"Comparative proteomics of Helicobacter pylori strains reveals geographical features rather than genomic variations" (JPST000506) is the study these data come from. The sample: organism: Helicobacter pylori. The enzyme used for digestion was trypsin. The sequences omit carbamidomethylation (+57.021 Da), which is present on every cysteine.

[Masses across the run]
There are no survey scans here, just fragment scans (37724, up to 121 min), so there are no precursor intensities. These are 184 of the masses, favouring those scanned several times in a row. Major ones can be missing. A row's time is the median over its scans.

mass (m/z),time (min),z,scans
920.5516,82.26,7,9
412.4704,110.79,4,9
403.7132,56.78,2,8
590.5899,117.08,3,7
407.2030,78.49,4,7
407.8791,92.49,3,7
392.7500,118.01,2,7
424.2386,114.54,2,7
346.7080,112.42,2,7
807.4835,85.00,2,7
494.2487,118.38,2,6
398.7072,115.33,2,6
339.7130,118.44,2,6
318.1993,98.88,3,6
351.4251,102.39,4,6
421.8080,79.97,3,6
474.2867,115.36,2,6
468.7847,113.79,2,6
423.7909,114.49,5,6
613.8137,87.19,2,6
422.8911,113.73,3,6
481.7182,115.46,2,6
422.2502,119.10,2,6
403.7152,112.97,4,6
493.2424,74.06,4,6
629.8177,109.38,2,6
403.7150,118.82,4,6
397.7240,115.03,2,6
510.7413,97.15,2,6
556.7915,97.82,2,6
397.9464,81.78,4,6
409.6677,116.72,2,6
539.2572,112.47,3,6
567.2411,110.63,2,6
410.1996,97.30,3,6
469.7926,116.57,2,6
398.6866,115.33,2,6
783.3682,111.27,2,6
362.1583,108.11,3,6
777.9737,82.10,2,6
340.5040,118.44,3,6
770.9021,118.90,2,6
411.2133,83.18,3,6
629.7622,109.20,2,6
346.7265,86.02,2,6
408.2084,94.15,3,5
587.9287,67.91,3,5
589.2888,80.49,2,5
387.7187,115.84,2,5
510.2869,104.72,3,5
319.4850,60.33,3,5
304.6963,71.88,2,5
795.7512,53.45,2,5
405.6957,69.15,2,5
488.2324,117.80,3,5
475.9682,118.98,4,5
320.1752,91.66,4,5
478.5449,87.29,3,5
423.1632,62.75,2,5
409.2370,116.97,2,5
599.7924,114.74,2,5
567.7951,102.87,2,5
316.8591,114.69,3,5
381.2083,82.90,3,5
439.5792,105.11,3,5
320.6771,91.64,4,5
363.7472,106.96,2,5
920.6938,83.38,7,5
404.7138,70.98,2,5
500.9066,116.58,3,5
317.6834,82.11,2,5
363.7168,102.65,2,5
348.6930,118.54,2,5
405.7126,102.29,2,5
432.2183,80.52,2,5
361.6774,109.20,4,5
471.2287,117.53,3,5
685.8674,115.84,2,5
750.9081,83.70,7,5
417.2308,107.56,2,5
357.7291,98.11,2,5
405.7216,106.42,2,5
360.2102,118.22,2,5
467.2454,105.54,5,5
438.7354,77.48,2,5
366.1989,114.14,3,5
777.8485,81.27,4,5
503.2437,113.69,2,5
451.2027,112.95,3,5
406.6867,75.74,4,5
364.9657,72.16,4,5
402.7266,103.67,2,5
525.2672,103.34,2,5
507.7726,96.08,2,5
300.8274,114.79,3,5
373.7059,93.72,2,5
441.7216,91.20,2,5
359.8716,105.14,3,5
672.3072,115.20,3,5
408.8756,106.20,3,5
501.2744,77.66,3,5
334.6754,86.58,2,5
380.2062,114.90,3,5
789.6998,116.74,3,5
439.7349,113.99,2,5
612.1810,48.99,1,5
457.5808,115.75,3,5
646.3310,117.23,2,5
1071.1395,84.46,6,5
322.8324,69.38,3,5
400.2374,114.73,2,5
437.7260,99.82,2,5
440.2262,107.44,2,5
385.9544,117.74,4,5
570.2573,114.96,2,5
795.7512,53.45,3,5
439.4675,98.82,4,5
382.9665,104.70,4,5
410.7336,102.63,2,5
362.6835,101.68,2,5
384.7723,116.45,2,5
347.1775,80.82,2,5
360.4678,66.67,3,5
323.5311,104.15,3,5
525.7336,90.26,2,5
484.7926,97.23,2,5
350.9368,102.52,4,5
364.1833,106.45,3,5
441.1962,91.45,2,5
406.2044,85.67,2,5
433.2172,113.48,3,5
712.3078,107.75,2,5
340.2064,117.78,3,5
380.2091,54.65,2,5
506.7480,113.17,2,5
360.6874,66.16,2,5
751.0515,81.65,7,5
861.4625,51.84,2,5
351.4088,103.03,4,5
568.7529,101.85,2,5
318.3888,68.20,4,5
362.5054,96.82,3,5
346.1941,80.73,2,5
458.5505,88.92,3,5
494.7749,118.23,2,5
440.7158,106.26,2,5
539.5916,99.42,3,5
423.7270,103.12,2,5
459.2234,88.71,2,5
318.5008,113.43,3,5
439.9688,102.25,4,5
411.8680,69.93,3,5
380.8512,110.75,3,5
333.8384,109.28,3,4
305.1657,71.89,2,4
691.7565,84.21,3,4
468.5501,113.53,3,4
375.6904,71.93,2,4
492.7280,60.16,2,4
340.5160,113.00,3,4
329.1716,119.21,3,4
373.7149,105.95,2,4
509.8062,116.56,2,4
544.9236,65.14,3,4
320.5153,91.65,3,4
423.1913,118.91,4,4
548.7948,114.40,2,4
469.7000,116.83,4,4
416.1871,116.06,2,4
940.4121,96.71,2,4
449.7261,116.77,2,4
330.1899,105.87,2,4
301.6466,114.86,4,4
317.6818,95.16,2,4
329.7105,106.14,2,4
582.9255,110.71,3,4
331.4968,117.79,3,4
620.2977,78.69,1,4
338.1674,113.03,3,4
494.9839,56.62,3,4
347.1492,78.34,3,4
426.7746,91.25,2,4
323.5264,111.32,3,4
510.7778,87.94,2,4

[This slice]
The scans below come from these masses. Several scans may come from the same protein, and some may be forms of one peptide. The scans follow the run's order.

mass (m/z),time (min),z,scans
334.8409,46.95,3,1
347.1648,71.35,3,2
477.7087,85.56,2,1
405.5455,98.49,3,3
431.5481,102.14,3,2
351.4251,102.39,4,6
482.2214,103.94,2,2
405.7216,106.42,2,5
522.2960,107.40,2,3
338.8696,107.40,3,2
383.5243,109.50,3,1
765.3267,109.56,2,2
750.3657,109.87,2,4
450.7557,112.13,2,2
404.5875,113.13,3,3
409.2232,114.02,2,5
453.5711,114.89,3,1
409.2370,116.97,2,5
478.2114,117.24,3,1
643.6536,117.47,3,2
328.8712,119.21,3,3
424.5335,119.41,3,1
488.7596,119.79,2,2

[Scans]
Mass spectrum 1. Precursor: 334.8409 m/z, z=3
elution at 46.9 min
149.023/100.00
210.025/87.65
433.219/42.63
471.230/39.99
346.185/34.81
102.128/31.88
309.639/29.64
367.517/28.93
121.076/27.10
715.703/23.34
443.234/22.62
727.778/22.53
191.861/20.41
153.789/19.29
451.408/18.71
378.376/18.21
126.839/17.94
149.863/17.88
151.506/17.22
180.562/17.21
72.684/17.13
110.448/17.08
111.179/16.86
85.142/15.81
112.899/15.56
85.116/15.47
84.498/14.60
Top hit: NRAEVSGGGR, probability 0.90
What each peak is: 346.185 (y4); 433.219 (y5); 471.230 (b4); 443.234 (a4)

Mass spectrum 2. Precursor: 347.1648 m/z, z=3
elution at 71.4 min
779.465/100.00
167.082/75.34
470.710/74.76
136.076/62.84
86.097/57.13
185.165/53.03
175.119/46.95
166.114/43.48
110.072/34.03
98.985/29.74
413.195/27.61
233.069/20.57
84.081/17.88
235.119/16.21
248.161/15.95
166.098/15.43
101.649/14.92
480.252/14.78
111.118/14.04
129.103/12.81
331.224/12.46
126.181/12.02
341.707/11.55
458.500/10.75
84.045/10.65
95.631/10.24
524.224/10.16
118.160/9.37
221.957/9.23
Top hit: VDDYTDRR, probability 0.95
What each peak is: 175.119 (y1); 331.224 (y2); 166.114 (y2(2+)); 413.195 (y6(2+)); 470.710 (y7(2+)); 136.076 (Imm-Y)

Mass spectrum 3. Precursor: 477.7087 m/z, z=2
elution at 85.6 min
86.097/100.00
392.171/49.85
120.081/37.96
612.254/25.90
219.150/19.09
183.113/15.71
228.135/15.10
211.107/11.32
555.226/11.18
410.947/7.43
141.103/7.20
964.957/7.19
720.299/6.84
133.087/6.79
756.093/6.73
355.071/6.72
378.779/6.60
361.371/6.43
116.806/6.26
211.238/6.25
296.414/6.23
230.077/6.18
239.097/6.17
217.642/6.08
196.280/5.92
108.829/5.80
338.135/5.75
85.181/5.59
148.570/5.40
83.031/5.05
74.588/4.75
Top hit: LNDGYGCR, probability 0.80
What each peak is: 392.171 (y3); 555.226 (y4); 612.254 (y5); 228.135 (b2); 211.107 (b2-17); 230.077 (int ND); 86.097 (Imm-L/I)

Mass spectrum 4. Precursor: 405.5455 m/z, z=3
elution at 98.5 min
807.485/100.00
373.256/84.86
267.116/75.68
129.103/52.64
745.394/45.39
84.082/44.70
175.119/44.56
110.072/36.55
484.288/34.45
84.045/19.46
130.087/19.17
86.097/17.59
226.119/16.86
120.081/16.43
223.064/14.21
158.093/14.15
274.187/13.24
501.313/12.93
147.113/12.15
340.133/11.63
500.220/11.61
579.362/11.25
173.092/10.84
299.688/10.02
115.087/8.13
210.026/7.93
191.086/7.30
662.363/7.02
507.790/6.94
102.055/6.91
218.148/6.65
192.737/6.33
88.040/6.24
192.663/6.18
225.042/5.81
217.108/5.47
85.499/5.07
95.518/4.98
Top hit: none found

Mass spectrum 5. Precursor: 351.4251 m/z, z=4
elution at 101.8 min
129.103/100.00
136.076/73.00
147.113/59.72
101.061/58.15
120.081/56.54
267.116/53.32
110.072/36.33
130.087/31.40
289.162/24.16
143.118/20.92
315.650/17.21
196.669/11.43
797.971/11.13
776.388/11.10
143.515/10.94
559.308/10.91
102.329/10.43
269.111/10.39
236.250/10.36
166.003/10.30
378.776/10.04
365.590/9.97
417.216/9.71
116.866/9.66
Top hit: unidentified

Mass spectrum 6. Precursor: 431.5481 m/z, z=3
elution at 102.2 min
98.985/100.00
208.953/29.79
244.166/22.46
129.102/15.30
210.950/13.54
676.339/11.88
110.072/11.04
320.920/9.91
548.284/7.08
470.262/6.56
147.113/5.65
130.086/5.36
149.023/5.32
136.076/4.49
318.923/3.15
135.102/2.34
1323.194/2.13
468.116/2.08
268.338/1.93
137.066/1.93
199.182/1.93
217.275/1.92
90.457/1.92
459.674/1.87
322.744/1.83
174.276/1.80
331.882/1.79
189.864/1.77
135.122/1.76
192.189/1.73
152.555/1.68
Top hit: RLYDQM[Oxidation]PEPK, probability 0.99
What each peak is: 147.113 (y1); 244.166 (y2); 470.262 (y4); 548.284 (b4); 676.339 (b5); 129.102 (y1-18); 130.086 (y1-17); 136.076 (Imm-Y)

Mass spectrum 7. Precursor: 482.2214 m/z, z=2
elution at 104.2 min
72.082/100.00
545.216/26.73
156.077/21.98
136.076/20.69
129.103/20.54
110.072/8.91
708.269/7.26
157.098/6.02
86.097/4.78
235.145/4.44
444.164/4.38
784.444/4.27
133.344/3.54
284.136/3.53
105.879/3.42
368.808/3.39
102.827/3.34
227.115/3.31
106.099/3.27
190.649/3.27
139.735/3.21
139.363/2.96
Top hit: VGVYTCGAH, probability 0.99
What each peak is: 156.077 (y1); 227.115 (y2); 284.136 (y3); 444.164 (y4); 545.216 (y5); 708.269 (y6); 157.098 (b2); 129.103 (a2); 72.082 (Imm-V); 110.072 (Imm-H); 136.076 (Imm-Y)

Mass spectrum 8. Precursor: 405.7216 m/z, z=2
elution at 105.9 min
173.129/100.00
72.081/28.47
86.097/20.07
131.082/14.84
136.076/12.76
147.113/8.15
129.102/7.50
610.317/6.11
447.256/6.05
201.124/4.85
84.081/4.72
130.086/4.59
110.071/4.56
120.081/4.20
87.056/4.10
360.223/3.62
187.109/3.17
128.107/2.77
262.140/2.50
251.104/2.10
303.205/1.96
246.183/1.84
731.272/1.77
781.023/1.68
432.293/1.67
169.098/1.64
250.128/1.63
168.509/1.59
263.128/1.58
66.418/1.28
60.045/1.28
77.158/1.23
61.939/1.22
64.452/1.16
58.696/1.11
Top hit: SIYSGGVK, probability 0.99
What each peak is: 147.113 (y1); 246.183 (y2); 303.205 (y3); 360.223 (y4); 447.256 (y5); 610.317 (y6); 201.124 (b2); 129.102 (y1-18); 130.086 (y1-17); 60.045 (a1); 173.129 (a2); 251.104 (int YS); 72.081 (Imm-V); 84.081 (Imm-K-17); 86.097 (Imm-L/I); 136.076 (Imm-Y)

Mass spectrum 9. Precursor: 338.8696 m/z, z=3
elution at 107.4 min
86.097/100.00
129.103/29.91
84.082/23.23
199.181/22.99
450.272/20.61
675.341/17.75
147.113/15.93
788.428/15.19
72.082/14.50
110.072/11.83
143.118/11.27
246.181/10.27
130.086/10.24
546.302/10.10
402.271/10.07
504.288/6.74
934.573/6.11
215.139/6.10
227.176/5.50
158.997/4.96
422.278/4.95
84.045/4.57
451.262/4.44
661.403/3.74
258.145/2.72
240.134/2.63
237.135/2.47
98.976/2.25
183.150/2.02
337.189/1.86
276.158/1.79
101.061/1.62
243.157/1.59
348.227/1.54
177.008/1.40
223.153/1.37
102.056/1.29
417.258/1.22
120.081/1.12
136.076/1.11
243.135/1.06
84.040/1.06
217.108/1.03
Top hit: ILLEENRK, probability 0.98
What each peak is: 147.113 (y1); 417.258 (y3); 546.302 (y4); 675.341 (y5); 788.428 (y6); 451.262 (y7(2+)); 227.176 (b2); 129.103 (y1-18); 130.086 (y1-17); 199.181 (a2); 215.139 (int LE-28); 243.135 (int LE); 84.045 (Imm-E-18); 84.082 (Imm-K-17); 86.097 (Imm-L/I); 102.056 (Imm-E)

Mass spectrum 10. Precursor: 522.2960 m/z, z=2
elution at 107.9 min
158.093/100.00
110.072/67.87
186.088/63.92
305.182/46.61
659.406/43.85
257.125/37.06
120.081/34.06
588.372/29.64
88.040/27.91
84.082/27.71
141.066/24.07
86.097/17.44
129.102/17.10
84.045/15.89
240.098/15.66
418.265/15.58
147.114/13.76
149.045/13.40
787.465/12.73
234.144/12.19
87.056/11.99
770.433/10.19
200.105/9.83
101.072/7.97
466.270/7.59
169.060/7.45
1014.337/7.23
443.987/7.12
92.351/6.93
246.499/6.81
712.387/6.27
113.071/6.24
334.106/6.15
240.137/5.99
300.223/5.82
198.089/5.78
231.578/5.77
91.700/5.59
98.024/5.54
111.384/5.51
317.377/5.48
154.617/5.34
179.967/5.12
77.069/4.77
Top hit: NAAQAGIIASK, probability 0.99
What each peak is: 147.114 (y1); 234.144 (y2); 305.182 (y3); 418.265 (y4); 588.372 (y6); 659.406 (y7); 787.465 (y8); 186.088 (b2); 257.125 (b3); 129.102 (y1-18); 770.433 (y8-17); 169.060 (b2-17); 240.098 (b3-17); 87.056 (a1); 158.093 (a2); 84.045 (Imm-Q-17); 84.082 (Imm-K-17); 86.097 (Imm-L/I); 101.072 (Imm-Q)

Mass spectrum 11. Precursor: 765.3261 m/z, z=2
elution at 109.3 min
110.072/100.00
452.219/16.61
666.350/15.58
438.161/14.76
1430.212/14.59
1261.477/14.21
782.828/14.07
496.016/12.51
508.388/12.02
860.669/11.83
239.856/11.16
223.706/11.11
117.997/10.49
Top hit: GANM[Oxidation]ESEETIASM[Oxidation]K, probability 0.60
What each peak is: 452.219 (y4); 666.350 (y6)

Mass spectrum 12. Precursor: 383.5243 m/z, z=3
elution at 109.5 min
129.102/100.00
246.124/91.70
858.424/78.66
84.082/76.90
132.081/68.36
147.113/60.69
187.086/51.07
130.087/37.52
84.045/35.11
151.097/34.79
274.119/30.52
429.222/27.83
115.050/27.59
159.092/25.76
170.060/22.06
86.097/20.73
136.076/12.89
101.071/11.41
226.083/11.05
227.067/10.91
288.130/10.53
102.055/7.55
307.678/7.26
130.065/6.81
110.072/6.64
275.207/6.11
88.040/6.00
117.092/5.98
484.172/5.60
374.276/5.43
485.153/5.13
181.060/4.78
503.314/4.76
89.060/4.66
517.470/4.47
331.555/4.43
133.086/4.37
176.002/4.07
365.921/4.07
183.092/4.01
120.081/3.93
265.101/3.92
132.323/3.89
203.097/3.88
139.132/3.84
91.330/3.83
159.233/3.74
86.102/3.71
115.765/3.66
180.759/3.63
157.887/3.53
Top hit: SWQDEEVKK, probability 0.85
What each peak is: 147.113 (y1); 275.207 (y2); 374.276 (y3); 503.314 (y4); 274.119 (b2); 129.102 (y1-18); 130.087 (y1-17); 307.678 (y5-18(2+)); 858.424 (y7-17); 429.222 (y7-18(2+)); 246.124 (a2); 84.045 (Imm-E-18); 84.082 (Imm-K-17); 88.040 (Imm-D); 101.071 (Imm-Q); 102.055 (Imm-E); 159.092 (Imm-W)

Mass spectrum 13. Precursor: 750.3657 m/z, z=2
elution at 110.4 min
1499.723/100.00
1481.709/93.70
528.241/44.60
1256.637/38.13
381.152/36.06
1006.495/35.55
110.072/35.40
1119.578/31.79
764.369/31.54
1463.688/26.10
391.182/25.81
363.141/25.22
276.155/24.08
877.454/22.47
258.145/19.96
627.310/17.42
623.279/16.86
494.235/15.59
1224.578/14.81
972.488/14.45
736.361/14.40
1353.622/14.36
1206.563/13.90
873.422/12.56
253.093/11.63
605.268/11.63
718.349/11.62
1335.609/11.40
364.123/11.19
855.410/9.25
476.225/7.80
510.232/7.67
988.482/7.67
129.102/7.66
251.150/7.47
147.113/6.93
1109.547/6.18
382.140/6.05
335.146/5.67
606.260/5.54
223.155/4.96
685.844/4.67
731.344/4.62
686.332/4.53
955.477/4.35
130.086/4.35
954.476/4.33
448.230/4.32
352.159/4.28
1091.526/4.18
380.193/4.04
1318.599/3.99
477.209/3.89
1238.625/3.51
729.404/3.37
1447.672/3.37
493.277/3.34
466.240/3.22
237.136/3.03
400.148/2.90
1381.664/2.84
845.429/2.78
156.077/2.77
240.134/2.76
Top hit: ENHLEIHVHDEK, probability 0.99
What each peak is: 147.113 (y1); 276.155 (y2); 391.182 (y3); 528.241 (y4); 627.310 (y5); 764.369 (y6); 877.454 (y7); 1006.495 (y8); 1119.578 (y9); 1256.637 (y10); 685.844 (y11(2+)); 381.152 (b3); 494.235 (b4); 623.279 (b5); 736.361 (b6); 873.422 (b7); 972.488 (b8); 1109.547 (b9); 1224.578 (b10); 1353.622 (b11); 129.102 (y1-18); 130.086 (y1-17); 258.145 (y2-18); 510.232 (y4-18); 988.482 (y8-18); 1238.625 (y10-18); 363.141 (b3-18); 364.123 (b3-17); 476.225 (b4-18); 477.209 (b4-17); 605.268 (b5-18); 718.349 (b6-18); 855.410 (b7-18); 954.476 (b8-18); 1206.563 (b10-18); 1335.609 (b11-18); 466.240 (a4); 845.429 (a7); 1499.723 (precursor); 223.155 (int HL-28); 237.136 (int HV); 251.150 (int HL); 253.093 (int HD); 352.159 (int VHD); 380.193 (int HLE); 493.277 (int HLEI); 110.072 (Imm-H); 955.477 (b8-18+i)

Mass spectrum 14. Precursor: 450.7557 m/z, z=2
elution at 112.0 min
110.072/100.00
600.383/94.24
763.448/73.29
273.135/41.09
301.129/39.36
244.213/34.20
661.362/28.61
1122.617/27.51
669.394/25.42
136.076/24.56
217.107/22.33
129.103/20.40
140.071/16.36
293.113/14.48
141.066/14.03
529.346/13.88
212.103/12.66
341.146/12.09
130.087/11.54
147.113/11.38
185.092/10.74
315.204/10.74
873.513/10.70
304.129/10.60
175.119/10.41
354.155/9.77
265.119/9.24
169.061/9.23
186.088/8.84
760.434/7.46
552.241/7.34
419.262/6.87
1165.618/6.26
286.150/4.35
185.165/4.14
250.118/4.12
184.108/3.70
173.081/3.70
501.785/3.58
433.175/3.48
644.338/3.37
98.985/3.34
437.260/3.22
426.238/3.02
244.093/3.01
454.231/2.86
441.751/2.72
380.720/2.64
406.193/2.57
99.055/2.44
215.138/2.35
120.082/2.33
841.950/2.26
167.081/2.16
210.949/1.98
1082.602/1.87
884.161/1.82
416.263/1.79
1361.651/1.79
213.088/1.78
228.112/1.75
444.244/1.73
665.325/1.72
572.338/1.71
Top hit: HYAIIQR, probability 0.98
What each peak is: 175.119 (y1); 416.263 (y3); 529.346 (y4); 600.383 (y5); 763.448 (y6); 301.129 (b2); 286.150 (y2-17); 354.155 (b3-18); 273.135 (a2); 441.751 (precursor-18(2+)); 110.072 (Imm-H); 136.076 (Imm-Y)

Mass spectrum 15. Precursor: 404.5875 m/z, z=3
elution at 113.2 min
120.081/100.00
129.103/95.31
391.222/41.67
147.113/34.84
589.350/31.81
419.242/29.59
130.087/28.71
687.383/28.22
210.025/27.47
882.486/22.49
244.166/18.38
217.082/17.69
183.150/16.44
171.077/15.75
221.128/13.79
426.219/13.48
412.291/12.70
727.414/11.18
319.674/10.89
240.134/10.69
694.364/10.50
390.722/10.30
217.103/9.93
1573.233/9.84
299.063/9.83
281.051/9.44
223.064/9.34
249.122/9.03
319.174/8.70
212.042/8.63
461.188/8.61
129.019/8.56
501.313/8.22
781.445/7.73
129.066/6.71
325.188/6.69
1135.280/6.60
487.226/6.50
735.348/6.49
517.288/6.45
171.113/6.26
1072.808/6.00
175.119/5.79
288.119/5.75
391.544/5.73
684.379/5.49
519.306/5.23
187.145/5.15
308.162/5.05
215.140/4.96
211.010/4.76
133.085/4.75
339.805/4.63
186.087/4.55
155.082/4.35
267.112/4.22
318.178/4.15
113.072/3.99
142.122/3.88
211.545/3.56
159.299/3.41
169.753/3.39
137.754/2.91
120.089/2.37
Top hit: KGILIGETRPK, probability 0.98
What each peak is: 147.113 (y1); 244.166 (y2); 501.313 (y4); 687.383 (y6); 412.291 (b4); 129.103 (y1-18); 130.087 (y1-17)

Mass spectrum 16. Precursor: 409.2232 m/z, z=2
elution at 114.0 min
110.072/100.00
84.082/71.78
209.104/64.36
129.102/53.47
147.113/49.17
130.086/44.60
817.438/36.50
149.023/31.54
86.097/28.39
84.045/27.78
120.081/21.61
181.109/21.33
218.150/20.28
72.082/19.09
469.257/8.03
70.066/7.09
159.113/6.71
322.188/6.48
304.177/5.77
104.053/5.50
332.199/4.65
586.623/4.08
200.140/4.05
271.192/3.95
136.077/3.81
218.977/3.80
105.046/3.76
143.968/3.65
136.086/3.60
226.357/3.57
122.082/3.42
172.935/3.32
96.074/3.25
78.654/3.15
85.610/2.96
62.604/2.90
Top hit: HAIFMAK, probability 0.95
What each peak is: 147.113 (y1); 218.150 (y2); 209.104 (b2); 322.188 (b3); 469.257 (b4); 129.102 (y1-18); 130.086 (y1-17); 200.140 (y2-18); 304.177 (b3-18); 181.109 (a2); 817.438 (precursor); 332.199 (int AIF); 84.082 (Imm-K-17); 86.097 (Imm-L/I); 104.053 (Imm-M); 110.072 (Imm-H); 120.081 (Imm-F)

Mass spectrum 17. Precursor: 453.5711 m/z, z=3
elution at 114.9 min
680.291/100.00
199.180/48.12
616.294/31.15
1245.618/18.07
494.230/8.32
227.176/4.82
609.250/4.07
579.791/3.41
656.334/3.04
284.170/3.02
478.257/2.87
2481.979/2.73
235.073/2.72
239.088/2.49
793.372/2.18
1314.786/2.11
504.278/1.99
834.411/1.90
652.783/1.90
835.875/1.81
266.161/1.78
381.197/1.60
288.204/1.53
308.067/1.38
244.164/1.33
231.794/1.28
Top hit: LSM[Oxidation]LEIKDEHK, probability 0.90
What each peak is: 284.170 (y2); 656.334 (y5); 579.791 (y9(2+)); 1245.618 (y10); 266.161 (y2-18)

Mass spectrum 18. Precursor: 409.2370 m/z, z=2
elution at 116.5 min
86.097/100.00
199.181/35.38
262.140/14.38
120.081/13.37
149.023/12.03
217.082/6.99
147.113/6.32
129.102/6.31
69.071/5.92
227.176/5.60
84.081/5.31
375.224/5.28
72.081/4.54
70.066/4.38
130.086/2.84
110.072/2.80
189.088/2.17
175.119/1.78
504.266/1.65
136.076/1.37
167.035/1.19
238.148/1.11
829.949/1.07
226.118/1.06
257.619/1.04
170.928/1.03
Top hit: IISEIDK, probability 0.98
What each peak is: 147.113 (y1); 262.140 (y2); 375.224 (y3); 504.266 (y4); 227.176 (b2); 129.102 (y1-18); 130.086 (y1-17); 199.181 (a2); 189.088 (int SE-28); 217.082 (int SE); 84.081 (Imm-K-17); 86.097 (Imm-L/I)

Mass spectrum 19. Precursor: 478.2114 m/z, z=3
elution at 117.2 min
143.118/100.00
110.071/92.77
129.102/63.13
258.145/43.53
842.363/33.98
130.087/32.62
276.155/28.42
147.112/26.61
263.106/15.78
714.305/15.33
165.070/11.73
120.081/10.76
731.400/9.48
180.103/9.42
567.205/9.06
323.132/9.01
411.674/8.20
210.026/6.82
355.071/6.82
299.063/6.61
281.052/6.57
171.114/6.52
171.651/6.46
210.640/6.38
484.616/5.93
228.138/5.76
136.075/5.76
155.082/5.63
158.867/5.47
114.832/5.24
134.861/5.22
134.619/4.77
Top hit: GLM[Oxidation]CIGAHADDEK, probability 0.90
What each peak is: 147.112 (y1); 276.155 (y2); 714.305 (y6); 842.363 (y8); 171.114 (b2); 129.102 (y1-18); 130.087 (y1-17); 258.145 (y2-18); 143.118 (a2); 110.071 (Imm-H)

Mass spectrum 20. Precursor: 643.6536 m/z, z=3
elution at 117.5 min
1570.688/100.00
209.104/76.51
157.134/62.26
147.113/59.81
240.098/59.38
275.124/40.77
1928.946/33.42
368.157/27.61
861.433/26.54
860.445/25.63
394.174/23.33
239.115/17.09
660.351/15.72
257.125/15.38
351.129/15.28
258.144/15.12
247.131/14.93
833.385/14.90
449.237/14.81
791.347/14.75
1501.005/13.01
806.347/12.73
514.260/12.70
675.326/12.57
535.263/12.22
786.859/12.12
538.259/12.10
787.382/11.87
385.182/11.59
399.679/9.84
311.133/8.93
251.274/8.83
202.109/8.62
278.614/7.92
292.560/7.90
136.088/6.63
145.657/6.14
Top hit: ALESHHASVHAEAN[Deamidated]DLVK, probability 0.75
What each peak is: 147.113 (y1); 660.351 (y6); 860.445 (y8); 538.259 (b5); 675.326 (b6); 833.385 (b8); 535.263 (b10(2+)); 1570.688 (b15); 157.134 (a2); 1928.946 (precursor); 258.144 (int ASV)

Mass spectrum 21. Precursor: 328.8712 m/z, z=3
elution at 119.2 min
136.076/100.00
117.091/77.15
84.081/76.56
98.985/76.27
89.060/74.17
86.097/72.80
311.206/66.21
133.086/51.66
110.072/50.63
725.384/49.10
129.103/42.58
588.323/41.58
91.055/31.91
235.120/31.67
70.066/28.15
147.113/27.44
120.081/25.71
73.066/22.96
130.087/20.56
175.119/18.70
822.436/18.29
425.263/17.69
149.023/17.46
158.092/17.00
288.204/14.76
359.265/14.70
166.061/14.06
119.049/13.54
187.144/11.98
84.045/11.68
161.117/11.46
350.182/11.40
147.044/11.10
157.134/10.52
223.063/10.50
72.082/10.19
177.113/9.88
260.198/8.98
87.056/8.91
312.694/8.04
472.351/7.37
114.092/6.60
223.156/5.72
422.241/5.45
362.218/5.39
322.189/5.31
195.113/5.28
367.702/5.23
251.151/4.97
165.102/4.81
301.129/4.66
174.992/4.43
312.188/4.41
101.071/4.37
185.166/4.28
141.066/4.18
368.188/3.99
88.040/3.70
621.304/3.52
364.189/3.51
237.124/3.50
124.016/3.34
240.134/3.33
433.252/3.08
Top hit: KLHALFQK, probability 0.65
What each peak is: 147.113 (y1); 422.241 (y3); 129.103 (y1-18); 130.087 (y1-17); 362.218 (b3-17); 433.252 (b4-17); 84.045 (Imm-Q-17); 84.081 (Imm-K-17); 86.097 (Imm-L/I); 101.071 (Imm-Q); 110.072 (Imm-H); 120.081 (Imm-F)

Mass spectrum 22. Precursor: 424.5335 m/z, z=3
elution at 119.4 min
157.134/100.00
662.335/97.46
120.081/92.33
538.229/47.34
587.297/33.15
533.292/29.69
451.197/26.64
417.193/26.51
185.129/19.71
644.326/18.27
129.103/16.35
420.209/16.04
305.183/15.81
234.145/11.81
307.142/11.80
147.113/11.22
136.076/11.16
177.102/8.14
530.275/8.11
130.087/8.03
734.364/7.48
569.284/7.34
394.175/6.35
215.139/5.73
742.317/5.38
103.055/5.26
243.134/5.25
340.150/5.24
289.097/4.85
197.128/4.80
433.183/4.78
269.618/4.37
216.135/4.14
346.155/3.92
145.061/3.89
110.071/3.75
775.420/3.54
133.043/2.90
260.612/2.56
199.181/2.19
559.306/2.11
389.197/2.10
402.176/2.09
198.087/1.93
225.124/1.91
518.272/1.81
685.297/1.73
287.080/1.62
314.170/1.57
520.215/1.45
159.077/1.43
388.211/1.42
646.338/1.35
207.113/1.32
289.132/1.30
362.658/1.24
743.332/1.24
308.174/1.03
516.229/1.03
Top hit: KGCALGFSGSCK, probability 0.99
What each peak is: 147.113 (y1); 307.142 (y2); 394.175 (y3); 451.197 (y4); 538.229 (y5); 269.618 (y5(2+)); 685.297 (y6); 742.317 (y7); 346.155 (b3); 417.193 (b4); 530.275 (b5); 587.297 (b6); 734.364 (b7); 129.103 (y1-18); 130.087 (y1-17); 289.132 (y2-18); 433.183 (y4-18); 520.215 (y5-18); 260.612 (y5-18(2+)); 362.658 (y7-18(2+)); 569.284 (b6-18); 389.197 (a4); 145.061 (int SG); 157.134 (int AL-28); 185.129 (int AL); 289.097 (int GCA); 120.081 (Imm-F); 133.043 (Imm-C(cam))

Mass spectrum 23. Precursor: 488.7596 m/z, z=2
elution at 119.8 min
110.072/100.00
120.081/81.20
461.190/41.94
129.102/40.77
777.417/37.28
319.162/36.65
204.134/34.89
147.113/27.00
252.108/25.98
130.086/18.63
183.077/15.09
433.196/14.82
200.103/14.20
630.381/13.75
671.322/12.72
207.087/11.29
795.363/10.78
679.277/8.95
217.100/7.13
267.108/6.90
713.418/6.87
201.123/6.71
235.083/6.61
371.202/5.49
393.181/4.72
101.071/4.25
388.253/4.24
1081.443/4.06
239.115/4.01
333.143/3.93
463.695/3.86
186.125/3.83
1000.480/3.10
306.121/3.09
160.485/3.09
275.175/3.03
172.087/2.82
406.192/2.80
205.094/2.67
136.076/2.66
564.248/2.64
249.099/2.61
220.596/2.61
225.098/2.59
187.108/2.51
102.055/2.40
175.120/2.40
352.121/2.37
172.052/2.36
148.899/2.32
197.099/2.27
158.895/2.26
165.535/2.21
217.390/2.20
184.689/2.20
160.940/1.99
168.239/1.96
Top hit: AQM[Oxidation]LELQK, probability 0.99
What each peak is: 147.113 (y1); 275.175 (y2); 388.253 (y3); 630.381 (y5); 777.417 (y6); 200.103 (b2); 129.102 (y1-18); 130.086 (y1-17); 713.418 (y6-64); 183.077 (b2-17); 101.071 (Imm-Q); 102.055 (Imm-E)

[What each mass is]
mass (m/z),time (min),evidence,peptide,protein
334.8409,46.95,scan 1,NRAEVSGGGR,rplD
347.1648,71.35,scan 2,VDDYTDRR,HP_1445 (or a close relative)
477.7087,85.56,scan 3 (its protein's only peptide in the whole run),LNDGYGCR (uncertain),"hcpA, if the peptide is right (rests on one peptide)"
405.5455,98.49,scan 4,unassigned,-
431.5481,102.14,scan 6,RLYDQM[Oxidation]PEPK,nuoB
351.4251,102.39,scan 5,unassigned,-
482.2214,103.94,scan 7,VGVYTCGAH,pepA
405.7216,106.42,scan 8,SIYSGGVK,vacA
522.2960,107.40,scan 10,NAAQAGIIASK,vacA
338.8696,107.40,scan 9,ILLEENRK,Uncharacterized protein (A0ABD6QXZ3)
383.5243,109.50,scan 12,SWQDEEVKK,TonB-dependent receptor family protein (A0A7K1NZE2)
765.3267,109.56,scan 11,GANM[Oxidation]ESEETIASM[Oxidation]K (uncertain),"L-glutamate gamma-semialdehyde dehydrogenase (A0AAW8XE22), if the peptide is right"
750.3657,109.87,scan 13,ENHLEIHVHDEK,pepA
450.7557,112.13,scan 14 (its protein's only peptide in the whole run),HYAIIQR,VirB8 family protein (A0A2A6UH95) (rests on one peptide)
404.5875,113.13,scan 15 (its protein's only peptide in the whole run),KGILIGETRPK,Polymer-forming cytoskeletal family protein (A0A2T6VND7) (rests on one peptide)
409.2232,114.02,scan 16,HAIFMAK,a variant or close relative of L-glutamate gamma-semialdehyde dehydrogenase (A0AAW8XE22)
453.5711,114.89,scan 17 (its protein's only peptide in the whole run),LSM[Oxidation]LEIKDEHK,gatC (rests on one peptide)
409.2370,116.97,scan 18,IISEIDK,HP_0175 (or a close relative)
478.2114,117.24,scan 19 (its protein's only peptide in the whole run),GLM[Oxidation]CIGAHADDEK,Pyridoxal phosphate homeostasis protein (A0A7K1P0Z5) (rests on one peptide)
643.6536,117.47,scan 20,ALESHHASVHAEAN[Deamidated]DLVK (uncertain),"Hemolysin (A0AB36KBG7), if the peptide is right"
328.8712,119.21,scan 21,KLHALFQK (uncertain),"glyS, if the peptide is right"
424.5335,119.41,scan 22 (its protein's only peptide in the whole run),KGCALGFSGSCK,hcpD (rests on one peptide)
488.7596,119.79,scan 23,AQM[Oxidation]LELQK,DUF342 domain-containing protein (A0A7K1P1X4)

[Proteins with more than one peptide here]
- Scans 7 and 13: 2 peptides of Cytosol aminopeptidase (pepA, O25294). These scans cover residues 91-99 and 203-214 of its 496 residues.
- Scans 8 and 10: 2 peptides of Vacuolating cytotoxin autotransporter (vacA, A0A286P1B9). These scans cover residues 296-306 and 594-601 of its 1296 residues.